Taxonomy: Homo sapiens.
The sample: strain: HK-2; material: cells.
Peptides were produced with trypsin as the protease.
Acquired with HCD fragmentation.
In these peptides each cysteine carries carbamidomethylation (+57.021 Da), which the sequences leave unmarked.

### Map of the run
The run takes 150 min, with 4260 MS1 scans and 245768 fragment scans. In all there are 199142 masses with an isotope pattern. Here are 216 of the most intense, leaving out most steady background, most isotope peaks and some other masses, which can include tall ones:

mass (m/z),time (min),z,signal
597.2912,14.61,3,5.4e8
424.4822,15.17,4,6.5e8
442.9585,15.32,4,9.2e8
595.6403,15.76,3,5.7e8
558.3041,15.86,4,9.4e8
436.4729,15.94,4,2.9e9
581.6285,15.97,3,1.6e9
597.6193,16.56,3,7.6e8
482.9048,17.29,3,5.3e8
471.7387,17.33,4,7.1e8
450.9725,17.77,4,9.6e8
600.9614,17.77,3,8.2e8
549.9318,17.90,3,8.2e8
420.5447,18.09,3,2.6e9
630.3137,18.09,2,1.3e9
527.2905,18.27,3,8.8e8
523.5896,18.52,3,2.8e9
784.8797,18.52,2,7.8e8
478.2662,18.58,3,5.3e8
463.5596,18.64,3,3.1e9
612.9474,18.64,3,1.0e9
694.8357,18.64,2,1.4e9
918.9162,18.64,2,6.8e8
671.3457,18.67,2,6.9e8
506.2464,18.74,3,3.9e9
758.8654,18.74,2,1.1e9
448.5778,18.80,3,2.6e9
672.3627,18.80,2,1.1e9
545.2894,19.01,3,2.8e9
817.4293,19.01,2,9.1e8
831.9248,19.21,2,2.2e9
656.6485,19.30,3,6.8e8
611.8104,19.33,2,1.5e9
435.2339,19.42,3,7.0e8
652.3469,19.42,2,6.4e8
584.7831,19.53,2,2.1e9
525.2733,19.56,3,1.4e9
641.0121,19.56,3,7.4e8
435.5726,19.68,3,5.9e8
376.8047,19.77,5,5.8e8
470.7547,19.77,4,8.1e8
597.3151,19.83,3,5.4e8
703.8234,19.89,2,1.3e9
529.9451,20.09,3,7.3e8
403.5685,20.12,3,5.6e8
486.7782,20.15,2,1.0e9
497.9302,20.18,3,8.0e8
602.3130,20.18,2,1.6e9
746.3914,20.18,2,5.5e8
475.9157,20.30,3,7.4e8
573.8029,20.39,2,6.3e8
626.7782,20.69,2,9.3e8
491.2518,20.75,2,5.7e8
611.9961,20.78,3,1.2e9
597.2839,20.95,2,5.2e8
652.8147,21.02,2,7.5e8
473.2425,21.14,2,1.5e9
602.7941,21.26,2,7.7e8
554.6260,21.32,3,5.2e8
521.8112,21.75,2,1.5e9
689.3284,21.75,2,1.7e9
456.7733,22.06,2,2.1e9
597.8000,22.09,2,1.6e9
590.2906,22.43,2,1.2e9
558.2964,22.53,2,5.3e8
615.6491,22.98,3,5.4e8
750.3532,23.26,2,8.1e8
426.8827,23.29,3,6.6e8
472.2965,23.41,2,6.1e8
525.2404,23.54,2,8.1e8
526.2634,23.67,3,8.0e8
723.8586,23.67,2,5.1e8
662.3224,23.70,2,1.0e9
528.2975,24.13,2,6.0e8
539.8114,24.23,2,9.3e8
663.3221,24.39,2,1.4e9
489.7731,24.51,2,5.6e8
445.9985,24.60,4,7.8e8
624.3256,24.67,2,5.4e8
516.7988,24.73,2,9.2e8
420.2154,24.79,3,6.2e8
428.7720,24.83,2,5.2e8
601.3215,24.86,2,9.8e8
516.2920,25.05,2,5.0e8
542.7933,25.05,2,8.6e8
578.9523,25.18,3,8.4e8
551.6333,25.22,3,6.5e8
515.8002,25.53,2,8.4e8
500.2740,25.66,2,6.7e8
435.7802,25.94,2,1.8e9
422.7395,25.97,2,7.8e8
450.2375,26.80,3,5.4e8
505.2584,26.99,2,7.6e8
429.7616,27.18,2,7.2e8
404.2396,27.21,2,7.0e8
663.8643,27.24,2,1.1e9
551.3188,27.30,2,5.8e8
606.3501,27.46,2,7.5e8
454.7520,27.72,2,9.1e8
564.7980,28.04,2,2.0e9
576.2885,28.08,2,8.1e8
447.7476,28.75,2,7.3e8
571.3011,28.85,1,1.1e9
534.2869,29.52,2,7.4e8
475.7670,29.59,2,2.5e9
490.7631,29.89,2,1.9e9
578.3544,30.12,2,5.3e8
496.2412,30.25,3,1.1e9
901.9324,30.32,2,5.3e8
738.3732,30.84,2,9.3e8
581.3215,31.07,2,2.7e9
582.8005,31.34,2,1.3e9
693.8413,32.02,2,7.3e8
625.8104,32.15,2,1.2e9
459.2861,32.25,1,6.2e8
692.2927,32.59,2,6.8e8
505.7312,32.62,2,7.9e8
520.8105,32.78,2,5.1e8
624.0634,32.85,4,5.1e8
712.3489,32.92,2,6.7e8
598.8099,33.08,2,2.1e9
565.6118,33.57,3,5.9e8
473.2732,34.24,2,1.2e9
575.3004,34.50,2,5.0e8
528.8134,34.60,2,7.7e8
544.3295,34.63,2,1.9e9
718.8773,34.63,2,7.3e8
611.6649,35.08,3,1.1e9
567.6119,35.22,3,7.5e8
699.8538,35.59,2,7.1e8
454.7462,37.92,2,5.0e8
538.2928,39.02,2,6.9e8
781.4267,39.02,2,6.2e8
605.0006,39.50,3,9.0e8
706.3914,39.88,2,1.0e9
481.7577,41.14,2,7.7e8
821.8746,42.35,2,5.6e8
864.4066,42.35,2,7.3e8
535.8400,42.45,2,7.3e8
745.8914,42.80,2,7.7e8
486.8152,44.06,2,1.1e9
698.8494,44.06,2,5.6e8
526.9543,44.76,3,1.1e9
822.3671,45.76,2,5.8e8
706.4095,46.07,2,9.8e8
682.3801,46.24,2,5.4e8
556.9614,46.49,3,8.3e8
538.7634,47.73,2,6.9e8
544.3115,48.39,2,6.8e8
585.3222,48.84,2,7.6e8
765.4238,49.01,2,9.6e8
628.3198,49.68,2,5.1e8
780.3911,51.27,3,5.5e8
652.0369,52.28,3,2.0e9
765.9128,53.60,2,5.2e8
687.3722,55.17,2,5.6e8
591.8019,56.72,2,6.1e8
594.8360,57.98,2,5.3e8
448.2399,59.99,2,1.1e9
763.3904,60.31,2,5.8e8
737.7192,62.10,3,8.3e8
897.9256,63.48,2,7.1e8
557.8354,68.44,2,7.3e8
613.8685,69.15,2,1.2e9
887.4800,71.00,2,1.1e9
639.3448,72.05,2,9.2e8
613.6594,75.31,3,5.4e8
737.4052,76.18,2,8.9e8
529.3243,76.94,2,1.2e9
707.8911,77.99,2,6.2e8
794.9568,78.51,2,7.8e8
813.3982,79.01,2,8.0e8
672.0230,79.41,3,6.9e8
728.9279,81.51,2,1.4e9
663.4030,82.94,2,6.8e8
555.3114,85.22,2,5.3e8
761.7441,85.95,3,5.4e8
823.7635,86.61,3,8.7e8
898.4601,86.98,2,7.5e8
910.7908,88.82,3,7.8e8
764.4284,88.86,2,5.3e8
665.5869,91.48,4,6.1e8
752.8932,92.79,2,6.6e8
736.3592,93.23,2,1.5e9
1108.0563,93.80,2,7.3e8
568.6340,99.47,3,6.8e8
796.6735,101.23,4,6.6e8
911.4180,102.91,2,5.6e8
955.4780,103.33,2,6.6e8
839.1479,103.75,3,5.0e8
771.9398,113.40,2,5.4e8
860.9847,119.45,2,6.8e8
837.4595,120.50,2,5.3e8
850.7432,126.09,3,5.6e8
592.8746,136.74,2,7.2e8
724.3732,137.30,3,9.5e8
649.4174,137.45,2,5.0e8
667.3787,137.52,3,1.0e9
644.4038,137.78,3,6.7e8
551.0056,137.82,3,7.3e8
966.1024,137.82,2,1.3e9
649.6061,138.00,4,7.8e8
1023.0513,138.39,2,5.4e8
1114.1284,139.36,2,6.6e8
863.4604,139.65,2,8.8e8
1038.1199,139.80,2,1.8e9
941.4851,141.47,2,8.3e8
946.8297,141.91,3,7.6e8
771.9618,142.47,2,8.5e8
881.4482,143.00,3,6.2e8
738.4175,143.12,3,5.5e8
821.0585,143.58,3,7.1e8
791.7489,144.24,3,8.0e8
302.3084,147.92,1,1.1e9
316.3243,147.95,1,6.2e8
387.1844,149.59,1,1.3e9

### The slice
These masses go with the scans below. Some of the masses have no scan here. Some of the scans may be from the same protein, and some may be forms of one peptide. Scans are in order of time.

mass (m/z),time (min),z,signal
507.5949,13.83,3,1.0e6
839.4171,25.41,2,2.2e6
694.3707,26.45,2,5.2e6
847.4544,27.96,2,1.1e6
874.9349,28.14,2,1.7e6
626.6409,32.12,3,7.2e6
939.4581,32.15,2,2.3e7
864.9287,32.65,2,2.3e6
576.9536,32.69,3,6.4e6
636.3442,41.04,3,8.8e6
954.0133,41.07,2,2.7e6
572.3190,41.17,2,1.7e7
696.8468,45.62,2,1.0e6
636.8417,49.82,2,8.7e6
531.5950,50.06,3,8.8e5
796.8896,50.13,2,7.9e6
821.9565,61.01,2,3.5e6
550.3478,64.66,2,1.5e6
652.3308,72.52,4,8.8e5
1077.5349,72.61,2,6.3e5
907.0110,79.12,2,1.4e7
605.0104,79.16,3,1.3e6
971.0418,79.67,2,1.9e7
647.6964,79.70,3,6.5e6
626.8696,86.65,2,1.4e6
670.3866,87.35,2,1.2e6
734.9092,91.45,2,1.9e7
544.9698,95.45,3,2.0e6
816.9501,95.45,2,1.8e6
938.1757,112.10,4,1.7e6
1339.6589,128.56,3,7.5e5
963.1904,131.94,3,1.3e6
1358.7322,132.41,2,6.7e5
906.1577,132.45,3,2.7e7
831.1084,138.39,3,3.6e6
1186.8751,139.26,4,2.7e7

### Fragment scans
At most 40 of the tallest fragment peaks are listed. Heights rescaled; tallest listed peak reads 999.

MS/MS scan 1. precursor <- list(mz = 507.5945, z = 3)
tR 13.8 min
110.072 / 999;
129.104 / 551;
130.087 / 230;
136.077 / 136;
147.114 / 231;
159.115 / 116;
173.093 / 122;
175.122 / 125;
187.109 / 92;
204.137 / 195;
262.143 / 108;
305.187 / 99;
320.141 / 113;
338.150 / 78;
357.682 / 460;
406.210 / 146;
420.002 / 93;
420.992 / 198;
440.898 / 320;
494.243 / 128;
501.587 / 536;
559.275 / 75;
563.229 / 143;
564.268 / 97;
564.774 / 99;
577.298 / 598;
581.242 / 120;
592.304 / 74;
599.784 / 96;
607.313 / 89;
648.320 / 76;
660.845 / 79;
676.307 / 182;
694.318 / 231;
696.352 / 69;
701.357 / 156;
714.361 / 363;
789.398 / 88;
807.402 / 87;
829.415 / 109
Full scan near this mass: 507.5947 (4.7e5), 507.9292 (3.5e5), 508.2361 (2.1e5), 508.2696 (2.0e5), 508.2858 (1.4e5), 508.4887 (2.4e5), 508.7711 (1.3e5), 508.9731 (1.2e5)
Peak annotations: y(1) at 147.11, y(2) at 204.14, y(3) at 305.19, y(7) at 577.30, y(8) at 714.36, y(8)++ at 357.68, y(12)++ at 592.30, y(13)++ at 660.85, y(13)+++ at 440.90, y(14)++ at 696.35, b(3) at 338.15, b(5) at 581.24, b(6) at 694.32, b(7) at 807.40, y(1)-H2O at 129.10, y(1)-NH3 at 130.09, y(2)-NH3 at 187.11, y(7)-H2O at 559.28, b(3)-H2O at 320.14, b(5)-H2O at 563.23, b(6)-H2O at 676.31, b(7)-H2O at 789.40, b(11)-H2O++ at 564.27, b(11)-NH3++ at 564.77, b(12)-H2O++ at 599.78, a(2) at 173.09, p-H2O+++ at 501.59, internal-HENI at 494.24, immonium H at 110.07
Rank 1: EAHENIIHGSGATGK (prob. 0.99)

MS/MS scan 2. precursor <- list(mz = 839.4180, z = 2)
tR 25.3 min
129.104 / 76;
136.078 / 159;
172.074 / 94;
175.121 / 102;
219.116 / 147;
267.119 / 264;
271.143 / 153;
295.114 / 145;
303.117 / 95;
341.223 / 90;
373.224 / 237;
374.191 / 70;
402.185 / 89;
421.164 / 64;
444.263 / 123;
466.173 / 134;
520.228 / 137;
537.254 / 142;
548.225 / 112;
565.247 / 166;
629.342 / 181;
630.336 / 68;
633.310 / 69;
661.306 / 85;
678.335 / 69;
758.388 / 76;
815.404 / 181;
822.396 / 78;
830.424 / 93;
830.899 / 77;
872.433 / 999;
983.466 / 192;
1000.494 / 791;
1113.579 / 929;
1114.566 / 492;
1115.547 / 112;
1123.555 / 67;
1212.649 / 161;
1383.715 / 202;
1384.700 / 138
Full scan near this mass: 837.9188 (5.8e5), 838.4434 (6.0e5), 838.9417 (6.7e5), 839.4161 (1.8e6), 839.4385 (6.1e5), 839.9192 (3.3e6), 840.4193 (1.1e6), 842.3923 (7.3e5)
Peak annotations: y(1) at 175.12, y(3) at 373.22, y(4) at 444.26, y(6) at 629.34, y(7) at 758.39, y(8) at 815.40, y(9) at 872.43, y(10) at 1000.49, y(11) at 1113.58, y(12) at 1212.65, y(14) at 1383.72, b(2) at 295.11, b(5) at 565.25, b(6) at 678.34, y(10)-NH3 at 983.47, b(5)-NH3 at 548.23, b(6)-NH3 at 661.31, a(2) at 267.12, a(5) at 537.25, p-NH3++ at 830.90, internal-GN at 172.07, internal-GNV at 271.14, internal-MGN at 303.12, internal-VLQ at 341.22, internal-MGNV at 402.19, immonium Y at 136.08
Rank 1: YMGNVLQGGEGQAPTR (prob. 0.99)

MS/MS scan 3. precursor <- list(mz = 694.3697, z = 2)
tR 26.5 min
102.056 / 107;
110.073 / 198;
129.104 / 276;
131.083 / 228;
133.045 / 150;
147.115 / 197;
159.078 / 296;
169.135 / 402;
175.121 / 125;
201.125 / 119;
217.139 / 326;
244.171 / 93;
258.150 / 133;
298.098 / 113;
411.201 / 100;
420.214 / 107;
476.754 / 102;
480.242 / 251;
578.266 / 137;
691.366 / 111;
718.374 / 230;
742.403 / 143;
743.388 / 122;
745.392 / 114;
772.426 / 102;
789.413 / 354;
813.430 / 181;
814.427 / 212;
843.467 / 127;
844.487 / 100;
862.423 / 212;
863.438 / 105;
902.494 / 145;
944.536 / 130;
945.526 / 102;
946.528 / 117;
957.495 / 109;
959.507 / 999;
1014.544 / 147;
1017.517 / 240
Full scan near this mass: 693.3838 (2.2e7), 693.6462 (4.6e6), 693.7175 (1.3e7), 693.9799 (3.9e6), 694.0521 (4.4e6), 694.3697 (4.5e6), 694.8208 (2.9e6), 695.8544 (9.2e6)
Peak annotations: y(1) at 175.12, y(6) at 718.37, y(7) at 789.41, y(8) at 902.49, y(9) at 959.51, b(6)-H2O at 411.20, immonium C(cam) at 133.05
Rank 1: GASGGVGLAACQIAR (prob. 0.90)

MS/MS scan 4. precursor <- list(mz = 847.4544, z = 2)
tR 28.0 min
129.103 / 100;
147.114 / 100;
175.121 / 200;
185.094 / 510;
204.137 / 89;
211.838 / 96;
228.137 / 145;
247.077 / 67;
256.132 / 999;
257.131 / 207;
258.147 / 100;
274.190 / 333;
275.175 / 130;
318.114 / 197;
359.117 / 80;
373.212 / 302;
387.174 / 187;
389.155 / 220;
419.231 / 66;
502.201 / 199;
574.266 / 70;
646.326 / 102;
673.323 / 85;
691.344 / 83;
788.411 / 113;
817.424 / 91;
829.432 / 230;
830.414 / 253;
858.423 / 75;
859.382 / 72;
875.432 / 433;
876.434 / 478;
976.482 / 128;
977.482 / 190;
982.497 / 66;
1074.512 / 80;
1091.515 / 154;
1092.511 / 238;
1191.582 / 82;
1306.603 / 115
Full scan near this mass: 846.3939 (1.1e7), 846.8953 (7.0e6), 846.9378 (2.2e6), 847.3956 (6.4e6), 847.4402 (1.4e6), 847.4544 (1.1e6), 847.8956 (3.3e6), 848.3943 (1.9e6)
Peak annotations: y(1) at 175.12, y(7) at 691.34, y(8) at 788.41, y(10) at 982.50, b(2) at 228.14
Rank 1: INGGAVSLGHPIGMSGAR (prob. 0.65)

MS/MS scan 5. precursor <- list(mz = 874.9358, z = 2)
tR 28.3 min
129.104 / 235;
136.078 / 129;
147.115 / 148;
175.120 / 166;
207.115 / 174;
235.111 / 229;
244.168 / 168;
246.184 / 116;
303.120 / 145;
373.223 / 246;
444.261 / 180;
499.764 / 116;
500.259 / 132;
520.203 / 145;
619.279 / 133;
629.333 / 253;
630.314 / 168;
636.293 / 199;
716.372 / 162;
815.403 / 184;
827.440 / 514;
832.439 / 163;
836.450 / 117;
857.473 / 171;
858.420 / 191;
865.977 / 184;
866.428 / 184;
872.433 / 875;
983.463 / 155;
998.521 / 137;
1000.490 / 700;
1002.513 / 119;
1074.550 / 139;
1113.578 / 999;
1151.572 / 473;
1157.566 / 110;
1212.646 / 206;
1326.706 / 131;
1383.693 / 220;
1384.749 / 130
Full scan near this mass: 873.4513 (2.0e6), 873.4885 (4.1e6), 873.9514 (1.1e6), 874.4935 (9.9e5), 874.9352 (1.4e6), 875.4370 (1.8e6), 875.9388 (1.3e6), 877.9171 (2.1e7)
Relative to scan 2, the neutral mass is about 71.04 Da heavier. The peaks in common include scan 2's y(4), y(6), y(8), y(9), y(10), y(11), y(12) and y(14). Shifted by that mass: that scan's b(5) to 636.29 (b(6) here).
Peak annotations: y(1) at 175.12, y(3) at 373.22, y(4) at 444.26, y(6) at 629.33, y(8) at 815.40, y(9) at 872.43, y(10) at 1000.49, y(11) at 1113.58, y(12) at 1212.65, y(13) at 1326.71, y(14) at 1383.69, b(2) at 235.11, b(6) at 636.29, y(10)-NH3 at 983.46, a(2) at 207.12, p-NH3++ at 866.43, immonium Y at 136.08
Rank 1: AYMGNVLQGGEGQAPTR (prob. 0.99)

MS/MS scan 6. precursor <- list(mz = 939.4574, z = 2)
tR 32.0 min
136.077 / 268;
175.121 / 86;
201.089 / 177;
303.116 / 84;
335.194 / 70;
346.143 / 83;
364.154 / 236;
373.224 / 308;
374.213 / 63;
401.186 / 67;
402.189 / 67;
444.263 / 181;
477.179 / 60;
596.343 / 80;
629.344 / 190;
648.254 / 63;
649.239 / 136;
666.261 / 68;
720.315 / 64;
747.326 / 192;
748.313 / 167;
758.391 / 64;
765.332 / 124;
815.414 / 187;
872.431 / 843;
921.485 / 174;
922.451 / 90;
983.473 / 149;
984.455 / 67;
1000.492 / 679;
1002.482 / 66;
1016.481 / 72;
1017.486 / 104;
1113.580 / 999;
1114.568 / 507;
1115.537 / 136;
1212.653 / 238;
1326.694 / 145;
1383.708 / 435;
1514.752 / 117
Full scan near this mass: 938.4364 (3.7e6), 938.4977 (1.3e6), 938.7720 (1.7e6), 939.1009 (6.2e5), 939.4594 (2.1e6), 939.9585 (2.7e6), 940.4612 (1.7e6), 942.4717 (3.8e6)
Relative to scan 5, this peptide measures about 129.04 Da heavier. Shared peaks include that scan's y(6), y(8), y(9), y(10), y(11), y(12), y(13) and y(14). Shifted by that mass: that scan's b(2) to 364.15 (b(3) here), b(6) to 765.33 (b(7) here).
Peak annotations: y(1) at 175.12, y(3) at 373.22, y(4) at 444.26, y(6) at 629.34, y(7) at 758.39, y(8) at 815.41, y(9) at 872.43, y(10) at 1000.49, y(11) at 1113.58, y(12) at 1212.65, y(13) at 1326.69, y(14) at 1383.71, y(15) at 1514.75, b(2) at 201.09, b(3) at 364.15, b(6) at 666.26, b(7) at 765.33, y(10)-NH3 at 983.47, b(3)-H2O at 346.14, b(6)-H2O at 648.25, b(6)-NH3 at 649.24, b(7)-H2O at 747.33, b(7)-NH3 at 748.31, internal-MGN at 303.12, immonium Y at 136.08
Rank 1: EAYMGNVLQGGEGQAPTR (prob. 0.99)

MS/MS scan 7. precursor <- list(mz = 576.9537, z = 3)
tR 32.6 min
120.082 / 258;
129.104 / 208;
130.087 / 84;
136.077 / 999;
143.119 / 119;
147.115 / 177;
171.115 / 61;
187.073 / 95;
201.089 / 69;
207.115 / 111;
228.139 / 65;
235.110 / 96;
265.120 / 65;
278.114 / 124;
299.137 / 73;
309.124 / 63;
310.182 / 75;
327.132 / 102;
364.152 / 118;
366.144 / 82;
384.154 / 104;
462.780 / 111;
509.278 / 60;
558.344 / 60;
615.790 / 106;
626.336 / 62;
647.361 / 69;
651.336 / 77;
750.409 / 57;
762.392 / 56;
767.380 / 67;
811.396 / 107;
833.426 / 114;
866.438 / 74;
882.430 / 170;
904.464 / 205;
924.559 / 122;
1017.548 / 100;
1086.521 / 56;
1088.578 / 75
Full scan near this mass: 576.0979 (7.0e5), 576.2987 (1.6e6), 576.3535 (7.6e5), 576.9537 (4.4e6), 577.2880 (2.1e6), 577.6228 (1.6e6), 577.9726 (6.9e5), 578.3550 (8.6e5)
Peak annotations: y(1) at 147.12, y(2) at 310.18, y(5) at 647.36, y(6) at 762.39, y(7) at 833.43, y(8) at 904.46, y(9) at 1017.55, y(9)++ at 509.28, y(10) at 1088.58, y(11)++ at 626.34, b(3) at 278.11, y(1)-H2O at 129.10, y(1)-NH3 at 130.09, internal-AD at 187.07, internal-AE at 201.09, internal-YA-CO at 207.12, internal-YA at 235.11, internal-YAE at 364.15, immonium Y at 136.08
Rank 1: GGYAEYALAADHTVYK (prob. 0.99)

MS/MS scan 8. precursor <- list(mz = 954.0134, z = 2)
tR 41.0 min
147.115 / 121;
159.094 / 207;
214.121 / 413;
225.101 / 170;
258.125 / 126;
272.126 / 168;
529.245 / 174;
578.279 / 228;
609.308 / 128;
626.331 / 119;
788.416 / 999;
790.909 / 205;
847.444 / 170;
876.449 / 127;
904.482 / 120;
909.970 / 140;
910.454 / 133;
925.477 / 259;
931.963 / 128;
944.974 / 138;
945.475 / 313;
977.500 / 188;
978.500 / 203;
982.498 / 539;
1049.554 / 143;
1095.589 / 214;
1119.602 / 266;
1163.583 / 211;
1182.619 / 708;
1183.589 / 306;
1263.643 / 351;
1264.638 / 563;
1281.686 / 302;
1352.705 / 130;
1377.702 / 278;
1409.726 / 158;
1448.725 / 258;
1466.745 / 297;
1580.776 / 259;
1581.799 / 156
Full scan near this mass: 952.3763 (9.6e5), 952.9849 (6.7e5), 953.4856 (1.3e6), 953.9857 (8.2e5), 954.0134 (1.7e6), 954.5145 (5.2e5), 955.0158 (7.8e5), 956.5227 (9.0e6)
Peak annotations: y(6) at 578.28, y(8) at 788.42, y(9) at 925.48, y(10) at 982.50, y(11) at 1095.59, y(12) at 1182.62, y(13) at 1281.69, y(14) at 1352.71, y(15) at 1409.73, y(16) at 1466.75, y(17)++ at 790.91, y(18)++ at 847.44, y(19)++ at 904.48, b(2) at 214.12, b(7) at 626.33, b(12) at 1119.60, y(13)-NH3 at 1264.64, b(7)-NH3 at 609.31
Rank 1: VNINGGAVSLGHPIGMSGAR (prob. 0.99)

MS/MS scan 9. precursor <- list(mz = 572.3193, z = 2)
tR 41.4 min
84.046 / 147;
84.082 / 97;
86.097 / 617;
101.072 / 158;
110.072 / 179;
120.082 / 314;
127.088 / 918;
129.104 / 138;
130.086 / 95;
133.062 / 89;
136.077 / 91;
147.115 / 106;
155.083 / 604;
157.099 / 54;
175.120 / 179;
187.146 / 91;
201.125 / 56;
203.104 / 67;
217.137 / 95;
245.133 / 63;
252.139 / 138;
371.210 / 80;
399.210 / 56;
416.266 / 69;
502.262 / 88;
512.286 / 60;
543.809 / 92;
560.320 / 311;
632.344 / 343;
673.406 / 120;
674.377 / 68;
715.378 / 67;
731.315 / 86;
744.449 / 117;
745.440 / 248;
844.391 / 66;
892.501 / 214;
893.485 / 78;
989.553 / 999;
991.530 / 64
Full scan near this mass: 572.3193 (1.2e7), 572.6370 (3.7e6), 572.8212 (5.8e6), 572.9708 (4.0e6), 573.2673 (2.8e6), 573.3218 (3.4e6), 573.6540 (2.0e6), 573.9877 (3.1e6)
Peak annotations: y(1) at 175.12, y(4) at 416.27, y(6) at 632.34, y(7) at 745.44, y(8) at 892.50, y(9) at 989.55, y(10)++ at 543.81, b(2) at 155.08, b(3) at 252.14, b(4) at 399.21, b(5) at 512.29, a(2) at 127.09, a(4) at 371.21, internal-IS at 201.13, internal-PF-CO at 217.14, internal-PF at 245.13, immonium E-H2O at 84.05, immonium L/I at 86.10, immonium F at 120.08
Rank 1: GPPFISEAAVR (prob. 0.99)

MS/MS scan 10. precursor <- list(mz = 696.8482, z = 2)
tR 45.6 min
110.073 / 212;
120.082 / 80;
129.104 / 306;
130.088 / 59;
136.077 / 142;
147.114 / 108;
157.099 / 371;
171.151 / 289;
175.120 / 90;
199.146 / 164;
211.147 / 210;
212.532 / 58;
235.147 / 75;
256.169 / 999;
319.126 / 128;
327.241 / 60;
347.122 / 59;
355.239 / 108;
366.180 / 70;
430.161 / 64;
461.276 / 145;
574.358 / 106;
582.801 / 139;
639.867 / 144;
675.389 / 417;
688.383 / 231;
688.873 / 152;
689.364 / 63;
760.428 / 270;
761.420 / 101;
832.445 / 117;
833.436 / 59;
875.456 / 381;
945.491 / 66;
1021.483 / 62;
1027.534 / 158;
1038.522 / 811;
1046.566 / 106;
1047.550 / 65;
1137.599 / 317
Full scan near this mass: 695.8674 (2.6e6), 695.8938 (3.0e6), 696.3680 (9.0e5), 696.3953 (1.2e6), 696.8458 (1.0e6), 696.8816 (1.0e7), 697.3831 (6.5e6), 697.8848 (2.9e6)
Peak annotations: -
Rank 1: unidentified

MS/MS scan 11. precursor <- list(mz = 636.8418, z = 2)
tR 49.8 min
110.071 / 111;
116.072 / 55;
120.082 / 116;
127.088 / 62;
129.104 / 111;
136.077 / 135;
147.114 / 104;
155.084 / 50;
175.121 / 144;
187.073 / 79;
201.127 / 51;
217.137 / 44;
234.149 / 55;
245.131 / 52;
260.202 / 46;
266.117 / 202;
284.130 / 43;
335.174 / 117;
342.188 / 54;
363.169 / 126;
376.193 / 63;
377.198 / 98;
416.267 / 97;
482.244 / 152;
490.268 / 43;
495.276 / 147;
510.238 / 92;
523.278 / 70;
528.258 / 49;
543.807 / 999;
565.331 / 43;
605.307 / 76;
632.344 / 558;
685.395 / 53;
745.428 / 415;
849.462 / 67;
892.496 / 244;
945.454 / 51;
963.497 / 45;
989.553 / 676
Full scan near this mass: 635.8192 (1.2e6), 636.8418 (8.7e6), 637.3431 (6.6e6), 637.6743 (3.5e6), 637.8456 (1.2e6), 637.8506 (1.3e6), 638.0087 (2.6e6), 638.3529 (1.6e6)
Compared with scan 9, the neutral mass is about 129.05 Da heavier. Recurring here: scan 9's y(1), y(4), y(6), y(7), y(8), y(9) and y(10)++. Shifted by that mass: scan 9's b(2) to 284.13 (b(3) here).
Peak annotations: y(1) at 175.12, y(4) at 416.27, y(6) at 632.34, y(7) at 745.43, y(8) at 892.50, y(9) at 989.55, y(9)++ at 495.28, y(10)++ at 543.81, b(2) at 187.07, b(3) at 284.13, b(3)-H2O at 266.12, b(4)-H2O at 363.17, b(5)-H2O at 510.24, internal-GP-CO at 127.09, internal-GP at 155.08, internal-IS at 201.13, internal-PF-CO at 217.14, internal-PF at 245.13, internal-PPF at 342.19, immonium F at 120.08
Rank 1: EGPPFISEAAVR (prob. 0.99)

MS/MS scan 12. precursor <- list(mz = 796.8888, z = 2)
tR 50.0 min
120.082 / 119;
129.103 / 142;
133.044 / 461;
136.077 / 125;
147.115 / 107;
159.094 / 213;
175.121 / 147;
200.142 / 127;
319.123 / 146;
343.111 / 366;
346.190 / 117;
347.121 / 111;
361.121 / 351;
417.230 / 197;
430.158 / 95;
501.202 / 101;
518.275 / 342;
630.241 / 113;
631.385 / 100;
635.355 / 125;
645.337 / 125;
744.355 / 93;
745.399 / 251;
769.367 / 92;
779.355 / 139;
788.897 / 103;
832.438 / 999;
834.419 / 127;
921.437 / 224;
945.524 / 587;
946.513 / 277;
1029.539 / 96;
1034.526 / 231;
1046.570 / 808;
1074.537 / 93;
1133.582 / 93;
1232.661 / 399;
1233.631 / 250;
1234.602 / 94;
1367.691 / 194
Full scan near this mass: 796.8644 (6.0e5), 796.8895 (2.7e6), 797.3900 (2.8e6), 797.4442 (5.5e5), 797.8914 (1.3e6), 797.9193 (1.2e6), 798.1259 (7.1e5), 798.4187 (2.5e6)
Peak annotations: y(1) at 175.12, y(3) at 346.19, y(4) at 417.23, y(5) at 518.28, y(7) at 745.40, y(8) at 832.44, y(9) at 945.52, y(10) at 1046.57, y(11) at 1232.66, b(3) at 361.12, y(10)-NH3 at 1029.54, b(3)-H2O at 343.11, b(5)-H2O at 630.24, internal-CW at 347.12, immonium C(cam) at 133.04, immonium W at 159.09
Rank 1: EACWTISNITAGNR (prob. 0.99)

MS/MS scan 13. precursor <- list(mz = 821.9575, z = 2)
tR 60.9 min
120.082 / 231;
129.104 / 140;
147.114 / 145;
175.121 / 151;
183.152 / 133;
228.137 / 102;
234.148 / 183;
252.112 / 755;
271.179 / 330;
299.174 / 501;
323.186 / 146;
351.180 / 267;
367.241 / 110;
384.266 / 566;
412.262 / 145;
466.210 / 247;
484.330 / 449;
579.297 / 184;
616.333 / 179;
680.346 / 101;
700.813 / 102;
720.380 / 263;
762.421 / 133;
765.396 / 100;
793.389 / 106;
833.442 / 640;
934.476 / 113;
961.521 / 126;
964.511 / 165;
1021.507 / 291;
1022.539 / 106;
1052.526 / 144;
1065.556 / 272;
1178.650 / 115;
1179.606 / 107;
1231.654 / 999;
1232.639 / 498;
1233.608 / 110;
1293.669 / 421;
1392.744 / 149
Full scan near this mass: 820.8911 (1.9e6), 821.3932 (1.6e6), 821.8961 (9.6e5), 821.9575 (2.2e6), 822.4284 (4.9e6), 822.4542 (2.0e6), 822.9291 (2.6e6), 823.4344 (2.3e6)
Peak annotations: y(1) at 147.11, y(7) at 833.44, y(8) at 934.48, y(9) at 1021.51, y(11) at 1231.65, y(11)++ at 616.33, y(15)++ at 765.40, b(4) at 299.17, b(5) at 412.26, y(1)-H2O at 129.10, a(4) at 271.18, a(5) at 384.27
Rank 1: LGAGLPISTPCTTINK (prob. 0.90)

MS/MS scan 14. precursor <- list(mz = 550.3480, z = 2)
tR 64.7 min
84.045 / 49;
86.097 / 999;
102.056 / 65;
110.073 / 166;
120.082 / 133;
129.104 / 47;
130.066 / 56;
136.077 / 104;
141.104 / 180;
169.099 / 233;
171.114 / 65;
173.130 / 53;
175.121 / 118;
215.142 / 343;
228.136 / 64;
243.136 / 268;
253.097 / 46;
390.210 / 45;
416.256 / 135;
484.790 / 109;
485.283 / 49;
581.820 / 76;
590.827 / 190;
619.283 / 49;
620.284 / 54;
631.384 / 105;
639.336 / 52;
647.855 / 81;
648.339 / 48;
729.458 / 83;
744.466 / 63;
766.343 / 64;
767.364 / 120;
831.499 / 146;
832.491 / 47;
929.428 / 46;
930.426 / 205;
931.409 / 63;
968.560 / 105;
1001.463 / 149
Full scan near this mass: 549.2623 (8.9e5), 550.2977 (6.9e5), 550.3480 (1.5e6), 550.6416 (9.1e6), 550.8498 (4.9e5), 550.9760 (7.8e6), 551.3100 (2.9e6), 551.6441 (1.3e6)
Peak annotations: y(4) at 416.26, y(7) at 729.46, b(2) at 171.11, y(1)-H2O at 129.10, y(10)-H2O at 968.56, y(10)-H2O++ at 484.79, y(10)-NH3++ at 485.28, immonium L/I at 86.10
Rank 1: LGSLSLLPATK (prob. 0.50)

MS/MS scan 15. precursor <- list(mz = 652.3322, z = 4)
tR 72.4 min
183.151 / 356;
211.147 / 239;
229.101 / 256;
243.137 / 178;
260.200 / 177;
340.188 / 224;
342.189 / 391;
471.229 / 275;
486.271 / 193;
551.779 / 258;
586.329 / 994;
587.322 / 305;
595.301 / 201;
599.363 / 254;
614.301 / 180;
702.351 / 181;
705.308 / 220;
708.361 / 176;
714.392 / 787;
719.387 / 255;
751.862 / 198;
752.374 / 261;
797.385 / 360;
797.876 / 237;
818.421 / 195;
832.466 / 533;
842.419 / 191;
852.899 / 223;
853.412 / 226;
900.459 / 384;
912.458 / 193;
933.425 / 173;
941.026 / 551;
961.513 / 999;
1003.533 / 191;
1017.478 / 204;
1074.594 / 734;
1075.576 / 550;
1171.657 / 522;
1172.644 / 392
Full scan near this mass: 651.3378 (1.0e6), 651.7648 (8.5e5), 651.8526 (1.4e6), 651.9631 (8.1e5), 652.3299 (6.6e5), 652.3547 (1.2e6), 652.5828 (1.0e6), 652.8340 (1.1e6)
Peak annotations: y(6) at 599.36, y(7) at 714.39, b(15)++ at 797.39, b(14)-H2O++ at 708.36
Rank 1: LSGHLLSASDDHTVCLWDINAGPK (prob. 0.60)

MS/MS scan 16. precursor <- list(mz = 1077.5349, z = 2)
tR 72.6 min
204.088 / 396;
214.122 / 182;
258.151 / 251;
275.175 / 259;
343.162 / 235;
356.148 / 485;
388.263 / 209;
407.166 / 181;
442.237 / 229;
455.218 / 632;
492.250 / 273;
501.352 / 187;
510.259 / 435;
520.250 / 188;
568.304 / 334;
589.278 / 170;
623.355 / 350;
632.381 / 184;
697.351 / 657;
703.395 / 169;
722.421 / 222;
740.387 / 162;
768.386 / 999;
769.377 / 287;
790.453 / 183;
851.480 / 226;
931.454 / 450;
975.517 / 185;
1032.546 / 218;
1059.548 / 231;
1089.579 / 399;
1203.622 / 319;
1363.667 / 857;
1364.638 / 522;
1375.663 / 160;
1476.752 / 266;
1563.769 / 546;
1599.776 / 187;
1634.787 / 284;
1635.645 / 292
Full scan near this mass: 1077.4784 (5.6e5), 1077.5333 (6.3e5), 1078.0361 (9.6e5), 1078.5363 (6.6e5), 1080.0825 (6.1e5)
Peak annotations: y(2) at 275.18, y(3) at 388.26, y(4) at 501.35, y(5) at 632.38, y(7) at 790.45, y(10) at 975.52, y(11) at 1032.55, y(12) at 1089.58, y(13) at 1203.62, y(14) at 1363.67, y(15) at 1476.75, y(16) at 1563.77, y(17) at 1634.79, b(4) at 407.17, b(5) at 520.25, y(2)-NH3 at 258.15, a(5) at 492.25
Rank 1: GEYGLASICNGGGGASAMLIQK (prob. 0.99)

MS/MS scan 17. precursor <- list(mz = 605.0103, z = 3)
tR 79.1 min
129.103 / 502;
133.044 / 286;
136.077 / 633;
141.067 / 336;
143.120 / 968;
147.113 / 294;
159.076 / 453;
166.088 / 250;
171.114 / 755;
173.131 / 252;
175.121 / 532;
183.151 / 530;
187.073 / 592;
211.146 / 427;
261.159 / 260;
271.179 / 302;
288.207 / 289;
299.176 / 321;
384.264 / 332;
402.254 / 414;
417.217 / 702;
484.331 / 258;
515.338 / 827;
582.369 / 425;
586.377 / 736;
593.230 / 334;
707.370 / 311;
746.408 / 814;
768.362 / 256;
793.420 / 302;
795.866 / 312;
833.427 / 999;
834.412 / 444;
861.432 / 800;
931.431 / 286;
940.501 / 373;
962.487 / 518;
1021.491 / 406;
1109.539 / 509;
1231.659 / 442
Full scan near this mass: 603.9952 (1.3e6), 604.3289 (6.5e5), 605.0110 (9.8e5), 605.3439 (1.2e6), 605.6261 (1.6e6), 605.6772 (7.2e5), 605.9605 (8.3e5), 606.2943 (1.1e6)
Relative to scan 13, the neutral mass is about 170.11 Da heavier. The peaks in common include scan 13's y(1), y(7), y(9) and y(11). Shifted by that mass: that scan's b(5) to 582.37 (b(7) here).
Peak annotations: y(1) at 147.11, y(2) at 261.16, y(7) at 833.43, y(7)++ at 417.22, y(9) at 1021.49, y(11) at 1231.66, b(2) at 171.11, b(7) at 582.37, y(1)-H2O at 129.10, a(2) at 143.12, internal-LGAG at 299.18, immonium C(cam) at 133.04
Rank 1: AVLGAGLPISTPCTTINK (prob. 0.90)

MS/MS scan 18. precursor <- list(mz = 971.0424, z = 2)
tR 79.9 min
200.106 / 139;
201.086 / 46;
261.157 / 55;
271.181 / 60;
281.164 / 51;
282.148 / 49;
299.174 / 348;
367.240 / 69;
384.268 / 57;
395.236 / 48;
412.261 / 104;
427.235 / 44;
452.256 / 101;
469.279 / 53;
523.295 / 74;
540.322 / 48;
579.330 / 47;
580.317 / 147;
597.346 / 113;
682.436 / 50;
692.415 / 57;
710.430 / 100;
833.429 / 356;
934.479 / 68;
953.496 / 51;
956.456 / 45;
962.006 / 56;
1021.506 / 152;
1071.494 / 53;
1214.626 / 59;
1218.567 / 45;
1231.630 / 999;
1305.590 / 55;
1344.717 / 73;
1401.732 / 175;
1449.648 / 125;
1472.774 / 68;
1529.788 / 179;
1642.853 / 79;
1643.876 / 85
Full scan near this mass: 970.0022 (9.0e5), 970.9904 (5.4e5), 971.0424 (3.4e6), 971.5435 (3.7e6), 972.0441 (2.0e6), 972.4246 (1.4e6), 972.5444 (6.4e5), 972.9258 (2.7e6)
Compared with scan 17, this peptide measures about 128.06 Da heavier. Recurring here: that scan's y(2), y(7) and y(9). Shifted by that mass: that scan's b(2) to 299.17 (b(3) here), b(7) to 710.43 (b(8) here).
Peak annotations: y(2) at 261.16, y(7) at 833.43, y(8) at 934.48, y(9) at 1021.51, y(11) at 1231.63, y(12) at 1344.72, y(13) at 1401.73, y(14) at 1472.77, y(15) at 1529.79, y(16) at 1642.85, b(2) at 200.11, b(3) at 299.17, b(4) at 412.26, b(5) at 469.28, b(6) at 540.32, b(7) at 597.35, b(8) at 710.43, y(11)-NH3 at 1214.63, b(3)-H2O at 281.16, b(3)-NH3 at 282.15, b(4)-NH3 at 395.24, b(5)-NH3 at 452.26, b(6)-NH3 at 523.30, b(7)-H2O at 579.33, b(7)-NH3 at 580.32, b(8)-H2O at 692.42, a(3) at 271.18, p-H2O++ at 962.01
Rank 1: QAVLGAGLPISTPCTTINK (prob. 0.99)

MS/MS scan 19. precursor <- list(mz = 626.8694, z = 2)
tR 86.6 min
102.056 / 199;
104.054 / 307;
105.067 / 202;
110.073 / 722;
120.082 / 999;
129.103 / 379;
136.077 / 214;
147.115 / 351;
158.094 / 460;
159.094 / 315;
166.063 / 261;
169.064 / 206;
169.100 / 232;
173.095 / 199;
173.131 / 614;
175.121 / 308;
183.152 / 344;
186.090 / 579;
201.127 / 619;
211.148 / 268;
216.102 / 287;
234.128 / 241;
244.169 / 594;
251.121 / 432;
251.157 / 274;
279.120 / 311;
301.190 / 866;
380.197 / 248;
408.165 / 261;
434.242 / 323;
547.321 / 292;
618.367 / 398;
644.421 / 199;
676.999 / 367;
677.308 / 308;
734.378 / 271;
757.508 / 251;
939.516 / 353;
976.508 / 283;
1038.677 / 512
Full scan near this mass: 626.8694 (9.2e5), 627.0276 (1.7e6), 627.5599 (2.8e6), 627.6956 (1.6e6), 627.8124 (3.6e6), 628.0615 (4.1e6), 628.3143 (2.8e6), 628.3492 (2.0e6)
Peak annotations: y(1) at 147.12, y(9) at 939.52, b(2) at 201.13, y(1)-H2O at 129.10, a(2) at 173.13, immonium F at 120.08
Rank 1: SIIGVTLFSSTK (prob. 0.50)

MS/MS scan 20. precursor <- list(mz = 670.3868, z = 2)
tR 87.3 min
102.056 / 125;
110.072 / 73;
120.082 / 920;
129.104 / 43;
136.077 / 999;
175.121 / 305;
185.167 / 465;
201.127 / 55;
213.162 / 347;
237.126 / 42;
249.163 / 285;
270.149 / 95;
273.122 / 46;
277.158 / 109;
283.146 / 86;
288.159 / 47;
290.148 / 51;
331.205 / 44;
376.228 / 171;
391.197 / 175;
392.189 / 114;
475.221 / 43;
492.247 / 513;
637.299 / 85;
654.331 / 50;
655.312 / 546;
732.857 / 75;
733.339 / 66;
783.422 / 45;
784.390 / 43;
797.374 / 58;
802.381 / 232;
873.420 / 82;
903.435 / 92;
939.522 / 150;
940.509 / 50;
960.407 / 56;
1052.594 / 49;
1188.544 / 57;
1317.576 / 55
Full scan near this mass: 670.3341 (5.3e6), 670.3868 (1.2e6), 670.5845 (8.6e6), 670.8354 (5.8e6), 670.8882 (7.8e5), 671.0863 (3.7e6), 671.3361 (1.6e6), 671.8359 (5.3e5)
Peak annotations: y(7) at 783.42, y(9) at 939.52, y(10) at 1052.59, b(3) at 288.16, y(1)-H2O at 129.10, b(3)-H2O at 270.15, immonium F at 120.08
Rank 1: SSIIGVTLFSSTK (prob. 0.55)

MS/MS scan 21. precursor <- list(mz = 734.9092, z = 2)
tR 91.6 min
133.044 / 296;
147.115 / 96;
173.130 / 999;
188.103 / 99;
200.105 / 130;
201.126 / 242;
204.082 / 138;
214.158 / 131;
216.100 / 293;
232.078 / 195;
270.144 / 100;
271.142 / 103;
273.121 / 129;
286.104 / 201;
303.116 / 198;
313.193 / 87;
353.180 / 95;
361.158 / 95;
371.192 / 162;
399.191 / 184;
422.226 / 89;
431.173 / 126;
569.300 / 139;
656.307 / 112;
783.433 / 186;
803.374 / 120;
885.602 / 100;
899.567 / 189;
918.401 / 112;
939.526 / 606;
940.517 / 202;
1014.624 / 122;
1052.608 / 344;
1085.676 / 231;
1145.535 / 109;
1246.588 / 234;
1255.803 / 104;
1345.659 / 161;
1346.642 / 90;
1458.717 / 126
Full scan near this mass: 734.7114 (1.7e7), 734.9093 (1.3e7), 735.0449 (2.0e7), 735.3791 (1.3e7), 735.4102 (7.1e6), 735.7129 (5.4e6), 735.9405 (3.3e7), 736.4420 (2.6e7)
Peak annotations: y(1) at 147.12, y(4) at 422.23, y(5) at 569.30, y(7) at 783.43, y(9) at 939.53, y(10) at 1052.61, b(3)-H2O at 286.10, b(4)-H2O at 399.19
Rank 1: ESSIIGVTLFSSTK (prob. 0.90)

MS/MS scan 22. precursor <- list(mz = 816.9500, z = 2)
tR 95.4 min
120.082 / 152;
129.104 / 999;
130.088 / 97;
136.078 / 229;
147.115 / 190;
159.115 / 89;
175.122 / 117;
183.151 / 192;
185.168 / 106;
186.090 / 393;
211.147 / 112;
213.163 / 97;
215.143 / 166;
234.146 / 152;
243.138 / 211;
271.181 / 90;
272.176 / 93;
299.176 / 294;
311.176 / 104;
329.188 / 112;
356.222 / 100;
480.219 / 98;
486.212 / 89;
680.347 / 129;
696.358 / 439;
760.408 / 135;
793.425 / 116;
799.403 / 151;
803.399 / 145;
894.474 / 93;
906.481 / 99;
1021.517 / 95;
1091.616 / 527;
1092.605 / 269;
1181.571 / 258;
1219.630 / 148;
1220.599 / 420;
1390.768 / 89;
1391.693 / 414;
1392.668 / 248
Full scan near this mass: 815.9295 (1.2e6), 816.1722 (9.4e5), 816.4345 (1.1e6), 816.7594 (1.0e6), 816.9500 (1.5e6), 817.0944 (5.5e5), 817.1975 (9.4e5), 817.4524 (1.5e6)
Peak annotations: y(1) at 147.12, y(2) at 234.15, y(4) at 480.22, y(6) at 680.35, y(7) at 793.43, y(10) at 1181.57, y(12) at 1391.69, y(12)++ at 696.36, y(13)++ at 760.41, y(1)-H2O at 129.10, y(1)-NH3 at 130.09
Rank 1: IKPLCDLLTVMDSK (prob. 0.99)

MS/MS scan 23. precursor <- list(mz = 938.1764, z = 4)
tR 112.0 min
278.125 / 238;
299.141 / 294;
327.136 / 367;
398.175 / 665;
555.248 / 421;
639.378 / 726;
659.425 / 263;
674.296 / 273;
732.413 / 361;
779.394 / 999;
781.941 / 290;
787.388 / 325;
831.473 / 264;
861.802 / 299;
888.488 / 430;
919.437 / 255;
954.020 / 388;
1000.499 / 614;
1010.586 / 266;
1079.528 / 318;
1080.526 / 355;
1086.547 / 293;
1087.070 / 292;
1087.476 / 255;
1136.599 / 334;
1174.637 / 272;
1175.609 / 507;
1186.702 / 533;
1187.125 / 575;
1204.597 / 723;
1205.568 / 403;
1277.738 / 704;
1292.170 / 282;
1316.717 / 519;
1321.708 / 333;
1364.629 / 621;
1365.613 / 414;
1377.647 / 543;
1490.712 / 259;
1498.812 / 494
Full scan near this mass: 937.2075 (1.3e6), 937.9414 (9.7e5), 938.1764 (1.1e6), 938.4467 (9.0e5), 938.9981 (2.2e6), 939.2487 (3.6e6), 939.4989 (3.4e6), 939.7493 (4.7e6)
Peak annotations: y(6) at 779.39, y(9) at 1079.53, y(9) iso1 at 1080.53
Rank 1: AIMMASQSLMCGHQDVMVAGGMESM[Oxidation]SNVPYVMNR via the M+1 peak (prob. 0.15); else AIMMASQSLM[Oxidation]CGHQDVMVAGGMESMSNVPYVMNR via the M+1 peak (prob. 0.10); else AIMMASQSLMCGHQDVMVAGGM[Oxidation]ESMSNVPYVMNR via the M+1 peak (prob. 0.10); else AIMMASQSLMCGHQDVM[Oxidation]VAGGMESMSNVPYVMNR via the M+1 peak (prob. 0.10)
The peaks do not settle the modification site.

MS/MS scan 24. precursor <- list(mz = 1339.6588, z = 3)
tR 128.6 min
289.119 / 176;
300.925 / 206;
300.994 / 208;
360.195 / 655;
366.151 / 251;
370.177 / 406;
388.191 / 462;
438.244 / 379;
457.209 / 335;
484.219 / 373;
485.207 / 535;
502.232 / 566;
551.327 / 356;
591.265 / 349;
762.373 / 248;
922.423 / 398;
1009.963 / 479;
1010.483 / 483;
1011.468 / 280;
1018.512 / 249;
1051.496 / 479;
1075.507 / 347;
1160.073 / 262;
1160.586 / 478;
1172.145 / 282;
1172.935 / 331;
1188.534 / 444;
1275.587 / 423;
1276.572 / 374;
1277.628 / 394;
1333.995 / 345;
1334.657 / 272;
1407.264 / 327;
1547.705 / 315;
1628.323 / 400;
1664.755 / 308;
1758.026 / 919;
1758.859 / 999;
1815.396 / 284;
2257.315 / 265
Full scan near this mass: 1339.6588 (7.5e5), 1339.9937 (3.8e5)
Peak annotations: y(4) at 551.33, y(8) at 1051.50, y(10) at 1275.59, y(19)++ at 1160.07, b(4) at 289.12, b(6) at 502.23, b(28)++ at 1547.71, b(5)-H2O at 370.18, b(6)-H2O at 484.22, b(6)-NH3 at 485.21, b(12)-NH3 at 1188.53
Rank 1: SGSGVNPYCGLIEEAYGLDKIEFLQSHENQEIYQK via the M+1 peak (prob. 0.35); else SGSGVNPYCGLIEEAYGLDKIEFLQSHEN[Deamidated]QEIYQK (prob. 0.10); else SGSGVNPYCGLIEEAYGLDKIEFLQ[Deamidated]SHENQEIYQK (prob. 0.10)

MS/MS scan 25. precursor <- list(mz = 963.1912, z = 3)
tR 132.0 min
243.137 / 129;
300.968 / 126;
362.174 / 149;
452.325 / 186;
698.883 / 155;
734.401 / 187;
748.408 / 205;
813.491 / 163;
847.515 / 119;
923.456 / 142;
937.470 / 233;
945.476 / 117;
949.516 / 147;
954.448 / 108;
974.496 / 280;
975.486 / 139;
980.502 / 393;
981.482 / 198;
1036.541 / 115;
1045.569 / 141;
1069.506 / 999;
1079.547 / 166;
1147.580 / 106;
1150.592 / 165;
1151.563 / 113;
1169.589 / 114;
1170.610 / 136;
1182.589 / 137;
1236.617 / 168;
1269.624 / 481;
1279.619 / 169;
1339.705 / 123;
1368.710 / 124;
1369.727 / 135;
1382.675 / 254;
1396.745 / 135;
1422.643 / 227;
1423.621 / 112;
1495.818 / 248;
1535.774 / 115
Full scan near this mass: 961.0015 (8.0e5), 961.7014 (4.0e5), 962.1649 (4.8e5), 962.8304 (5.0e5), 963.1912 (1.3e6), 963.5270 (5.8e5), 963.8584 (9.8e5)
Peak annotations: y(8) at 923.46, y(10) at 1079.55, y(11) at 1150.59, y(12) at 1279.62, b(4) at 452.33, b(7) at 813.49, b(13) at 1339.71, b(14) at 1396.75, b(14)++ at 698.88, b(15) at 1495.82, b(15)++ at 748.41, y(20)-H2O++ at 980.50
Rank 1: KPLLPYTPGSDVAGVIEAVGDNASAFK[Carbamyl]K (prob. 0.20); else KPLLPYTPGSDVAGVIEAVGDNASAFKK[Carbamyl] (prob. 0.15)
The peaks do not settle the modification site.

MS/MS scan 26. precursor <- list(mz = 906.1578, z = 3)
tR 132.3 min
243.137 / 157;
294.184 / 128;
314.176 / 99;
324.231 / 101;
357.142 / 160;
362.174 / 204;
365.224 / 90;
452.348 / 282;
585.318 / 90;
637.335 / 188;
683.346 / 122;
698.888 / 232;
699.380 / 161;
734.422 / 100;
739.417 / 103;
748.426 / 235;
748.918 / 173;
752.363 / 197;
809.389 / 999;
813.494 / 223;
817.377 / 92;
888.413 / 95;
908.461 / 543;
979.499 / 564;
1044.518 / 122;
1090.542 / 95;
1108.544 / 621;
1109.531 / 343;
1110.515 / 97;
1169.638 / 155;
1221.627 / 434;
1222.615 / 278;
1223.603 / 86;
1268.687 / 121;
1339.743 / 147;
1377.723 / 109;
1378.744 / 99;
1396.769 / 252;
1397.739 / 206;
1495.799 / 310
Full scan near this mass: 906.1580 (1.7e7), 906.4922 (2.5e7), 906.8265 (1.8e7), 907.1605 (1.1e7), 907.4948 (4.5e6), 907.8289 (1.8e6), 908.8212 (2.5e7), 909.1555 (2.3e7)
Peak annotations: y(2) at 294.18, y(3) at 365.22, y(6) at 637.34, y(7) at 752.36, y(8) at 809.39, y(9) at 908.46, y(10) at 979.50, y(11) at 1108.54, y(12) at 1221.63, y(14) at 1377.72, b(7) at 813.49, b(11) at 1169.64, b(11)++ at 585.32, b(12) at 1268.69, b(13) at 1339.74, b(14) at 1396.77, b(14)++ at 698.89, b(15)++ at 748.43, y(11)-H2O at 1090.54, b(14)-H2O at 1378.74, b(15)-H2O++ at 739.42, internal-IE at 243.14, internal-IEA at 314.18, internal-PLL at 324.23, internal-PGSD at 357.14, internal-PYT at 362.17
Rank 1: KPLLPYTPGSDVAGVIEAVGDNASAFK (prob. 0.99)

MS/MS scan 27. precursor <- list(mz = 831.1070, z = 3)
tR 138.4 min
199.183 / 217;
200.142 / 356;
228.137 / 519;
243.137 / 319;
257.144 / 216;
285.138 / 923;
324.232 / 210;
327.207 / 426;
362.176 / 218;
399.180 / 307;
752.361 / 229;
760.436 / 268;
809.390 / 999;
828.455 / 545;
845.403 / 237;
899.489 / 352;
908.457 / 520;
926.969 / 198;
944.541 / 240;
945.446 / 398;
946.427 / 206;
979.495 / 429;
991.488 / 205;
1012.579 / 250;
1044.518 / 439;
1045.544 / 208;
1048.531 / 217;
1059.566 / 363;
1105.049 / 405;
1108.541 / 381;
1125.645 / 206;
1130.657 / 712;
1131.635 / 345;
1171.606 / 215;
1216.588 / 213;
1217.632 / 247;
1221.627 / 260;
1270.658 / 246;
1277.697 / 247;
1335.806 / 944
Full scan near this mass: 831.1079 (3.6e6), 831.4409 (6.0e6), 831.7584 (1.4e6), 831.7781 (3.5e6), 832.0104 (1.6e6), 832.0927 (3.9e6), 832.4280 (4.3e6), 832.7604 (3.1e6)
Relative to scan 26, the neutral mass is about 225.15 Da lighter. Shared peaks include scan 26's y(7), y(8), y(9), y(10), y(11) and y(12). Moved by the same mass: that scan's b(14) to 1171.61 (b(12) here).
Peak annotations: y(7) at 752.36, y(8) at 809.39, y(9) at 908.46, y(10) at 979.50, y(11) at 1108.54, y(12) at 1221.63, b(3) at 324.23, b(12) at 1171.61, a(2) at 199.18, internal-VAG at 228.14, internal-VAGV at 327.21, internal-PYT at 362.18
Rank 1: LLPYTPGSDVAGVIEAVGDNASAFK (prob. 0.90)

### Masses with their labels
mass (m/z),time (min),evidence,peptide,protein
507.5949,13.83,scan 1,EAHENIIHGSGATGK,CRYZ
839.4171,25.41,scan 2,YMGNVLQGGEGQAPTR,ACAT1
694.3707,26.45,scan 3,GASGGVGLAACQIAR,CRYZ
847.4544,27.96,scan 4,INGGAVSLGHPIGMSGAR (uncertain),"ACAT1, if the peptide is right"
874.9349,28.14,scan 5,AYMGNVLQGGEGQAPTR,ACAT1
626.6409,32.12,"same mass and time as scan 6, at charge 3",EAYMGNVLQGGEGQAPTR,ACAT1
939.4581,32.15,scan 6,EAYMGNVLQGGEGQAPTR,ACAT1
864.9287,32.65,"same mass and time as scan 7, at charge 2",GGYAEYALAADHTVYK,CRYZ
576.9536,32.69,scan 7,GGYAEYALAADHTVYK,CRYZ
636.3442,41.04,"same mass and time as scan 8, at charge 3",VNINGGAVSLGHPIGMSGAR,ACAT1
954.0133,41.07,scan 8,VNINGGAVSLGHPIGMSGAR,ACAT1
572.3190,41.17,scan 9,GPPFISEAAVR,EMC6
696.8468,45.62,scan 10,not assigned,-
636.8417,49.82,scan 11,EGPPFISEAAVR,EMC6
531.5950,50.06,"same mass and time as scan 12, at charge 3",EACWTISNITAGNR,KPNA6 (or a close relative)
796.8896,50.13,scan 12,EACWTISNITAGNR,KPNA6 (or a close relative)
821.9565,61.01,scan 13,LGAGLPISTPCTTINK,ACAT1
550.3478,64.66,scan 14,LGSLSLLPATK (uncertain),"ACAT1, if the peptide is right"
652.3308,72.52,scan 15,LSGHLLSASDDHTVCLWDINAGPK (uncertain),"RBBP7, if the peptide is right"
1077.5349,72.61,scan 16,GEYGLASICNGGGGASAMLIQK,ACAT1
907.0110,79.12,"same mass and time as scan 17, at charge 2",AVLGAGLPISTPCTTINK,ACAT1
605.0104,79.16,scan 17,AVLGAGLPISTPCTTINK,ACAT1
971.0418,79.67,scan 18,QAVLGAGLPISTPCTTINK,ACAT1
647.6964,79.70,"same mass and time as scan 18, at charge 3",QAVLGAGLPISTPCTTINK,ACAT1
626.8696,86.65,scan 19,SIIGVTLFSSTK (uncertain),"CRYZ, if the peptide is right"
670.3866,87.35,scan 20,SSIIGVTLFSSTK (uncertain),"CRYZ, if the peptide is right"
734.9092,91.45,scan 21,ESSIIGVTLFSSTK,CRYZ
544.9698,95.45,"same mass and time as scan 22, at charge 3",IKPLCDLLTVMDSK,KPNA6 (or a close relative)
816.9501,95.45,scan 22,IKPLCDLLTVMDSK,KPNA6 (or a close relative)
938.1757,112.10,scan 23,AIMMASQSLMCGHQDVMVAGGMESM[Oxidation]SNVPYVMNR via the M+1 peak (only a guess),"ACAT1, if the peptide is right"
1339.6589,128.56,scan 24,SGSGVNPYCGLIEEAYGLDKIEFLQSHENQEIYQK via the M+1 peak (only a guess),"KPNA6, if the peptide is right"
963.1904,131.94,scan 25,KPLLPYTPGSDVAGVIEAVGDNASAFK[Carbamyl]K (only a guess),"CRYZ, if the peptide is right"
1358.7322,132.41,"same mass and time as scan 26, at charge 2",KPLLPYTPGSDVAGVIEAVGDNASAFK,CRYZ
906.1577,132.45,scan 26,KPLLPYTPGSDVAGVIEAVGDNASAFK,CRYZ
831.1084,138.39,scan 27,LLPYTPGSDVAGVIEAVGDNASAFK,CRYZ
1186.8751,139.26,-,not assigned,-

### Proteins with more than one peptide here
- Scans 1, 3, 7, 21, 26 and 27: 6 peptides of Quinone oxidoreductase (CRYZ, Q08257). These scans cover residues 62-88, 101-116, 156-170, 263-276 and 310-324 of its 329 residues. Scans 19, 20 and 25 may belong here too.
- Scans 2, 5, 6, 8, 13, 16, 17 and 18: 8 peptides of Acetyl-CoA acetyltransferase, mitochondrial (ACAT1, P24752). These scans cover residues 88-124, 374-393 and 405-426 of its 427 residues. Scans 4, 14 and 23 may belong here too.
- Scans 9 and 11: 2 peptides of ER membrane protein complex subunit 6 (EMC6, Q9BV81). These scans cover residues 9-20 of its 110 residues.
- Scans 12 and 22: 2 peptides of Importin subunit alpha-7 (KPNA6, O60684). These scans cover residues 355-368 and 423-436 of its 536 residues. Each could also come from a close relative. Scan 24 may belong here too.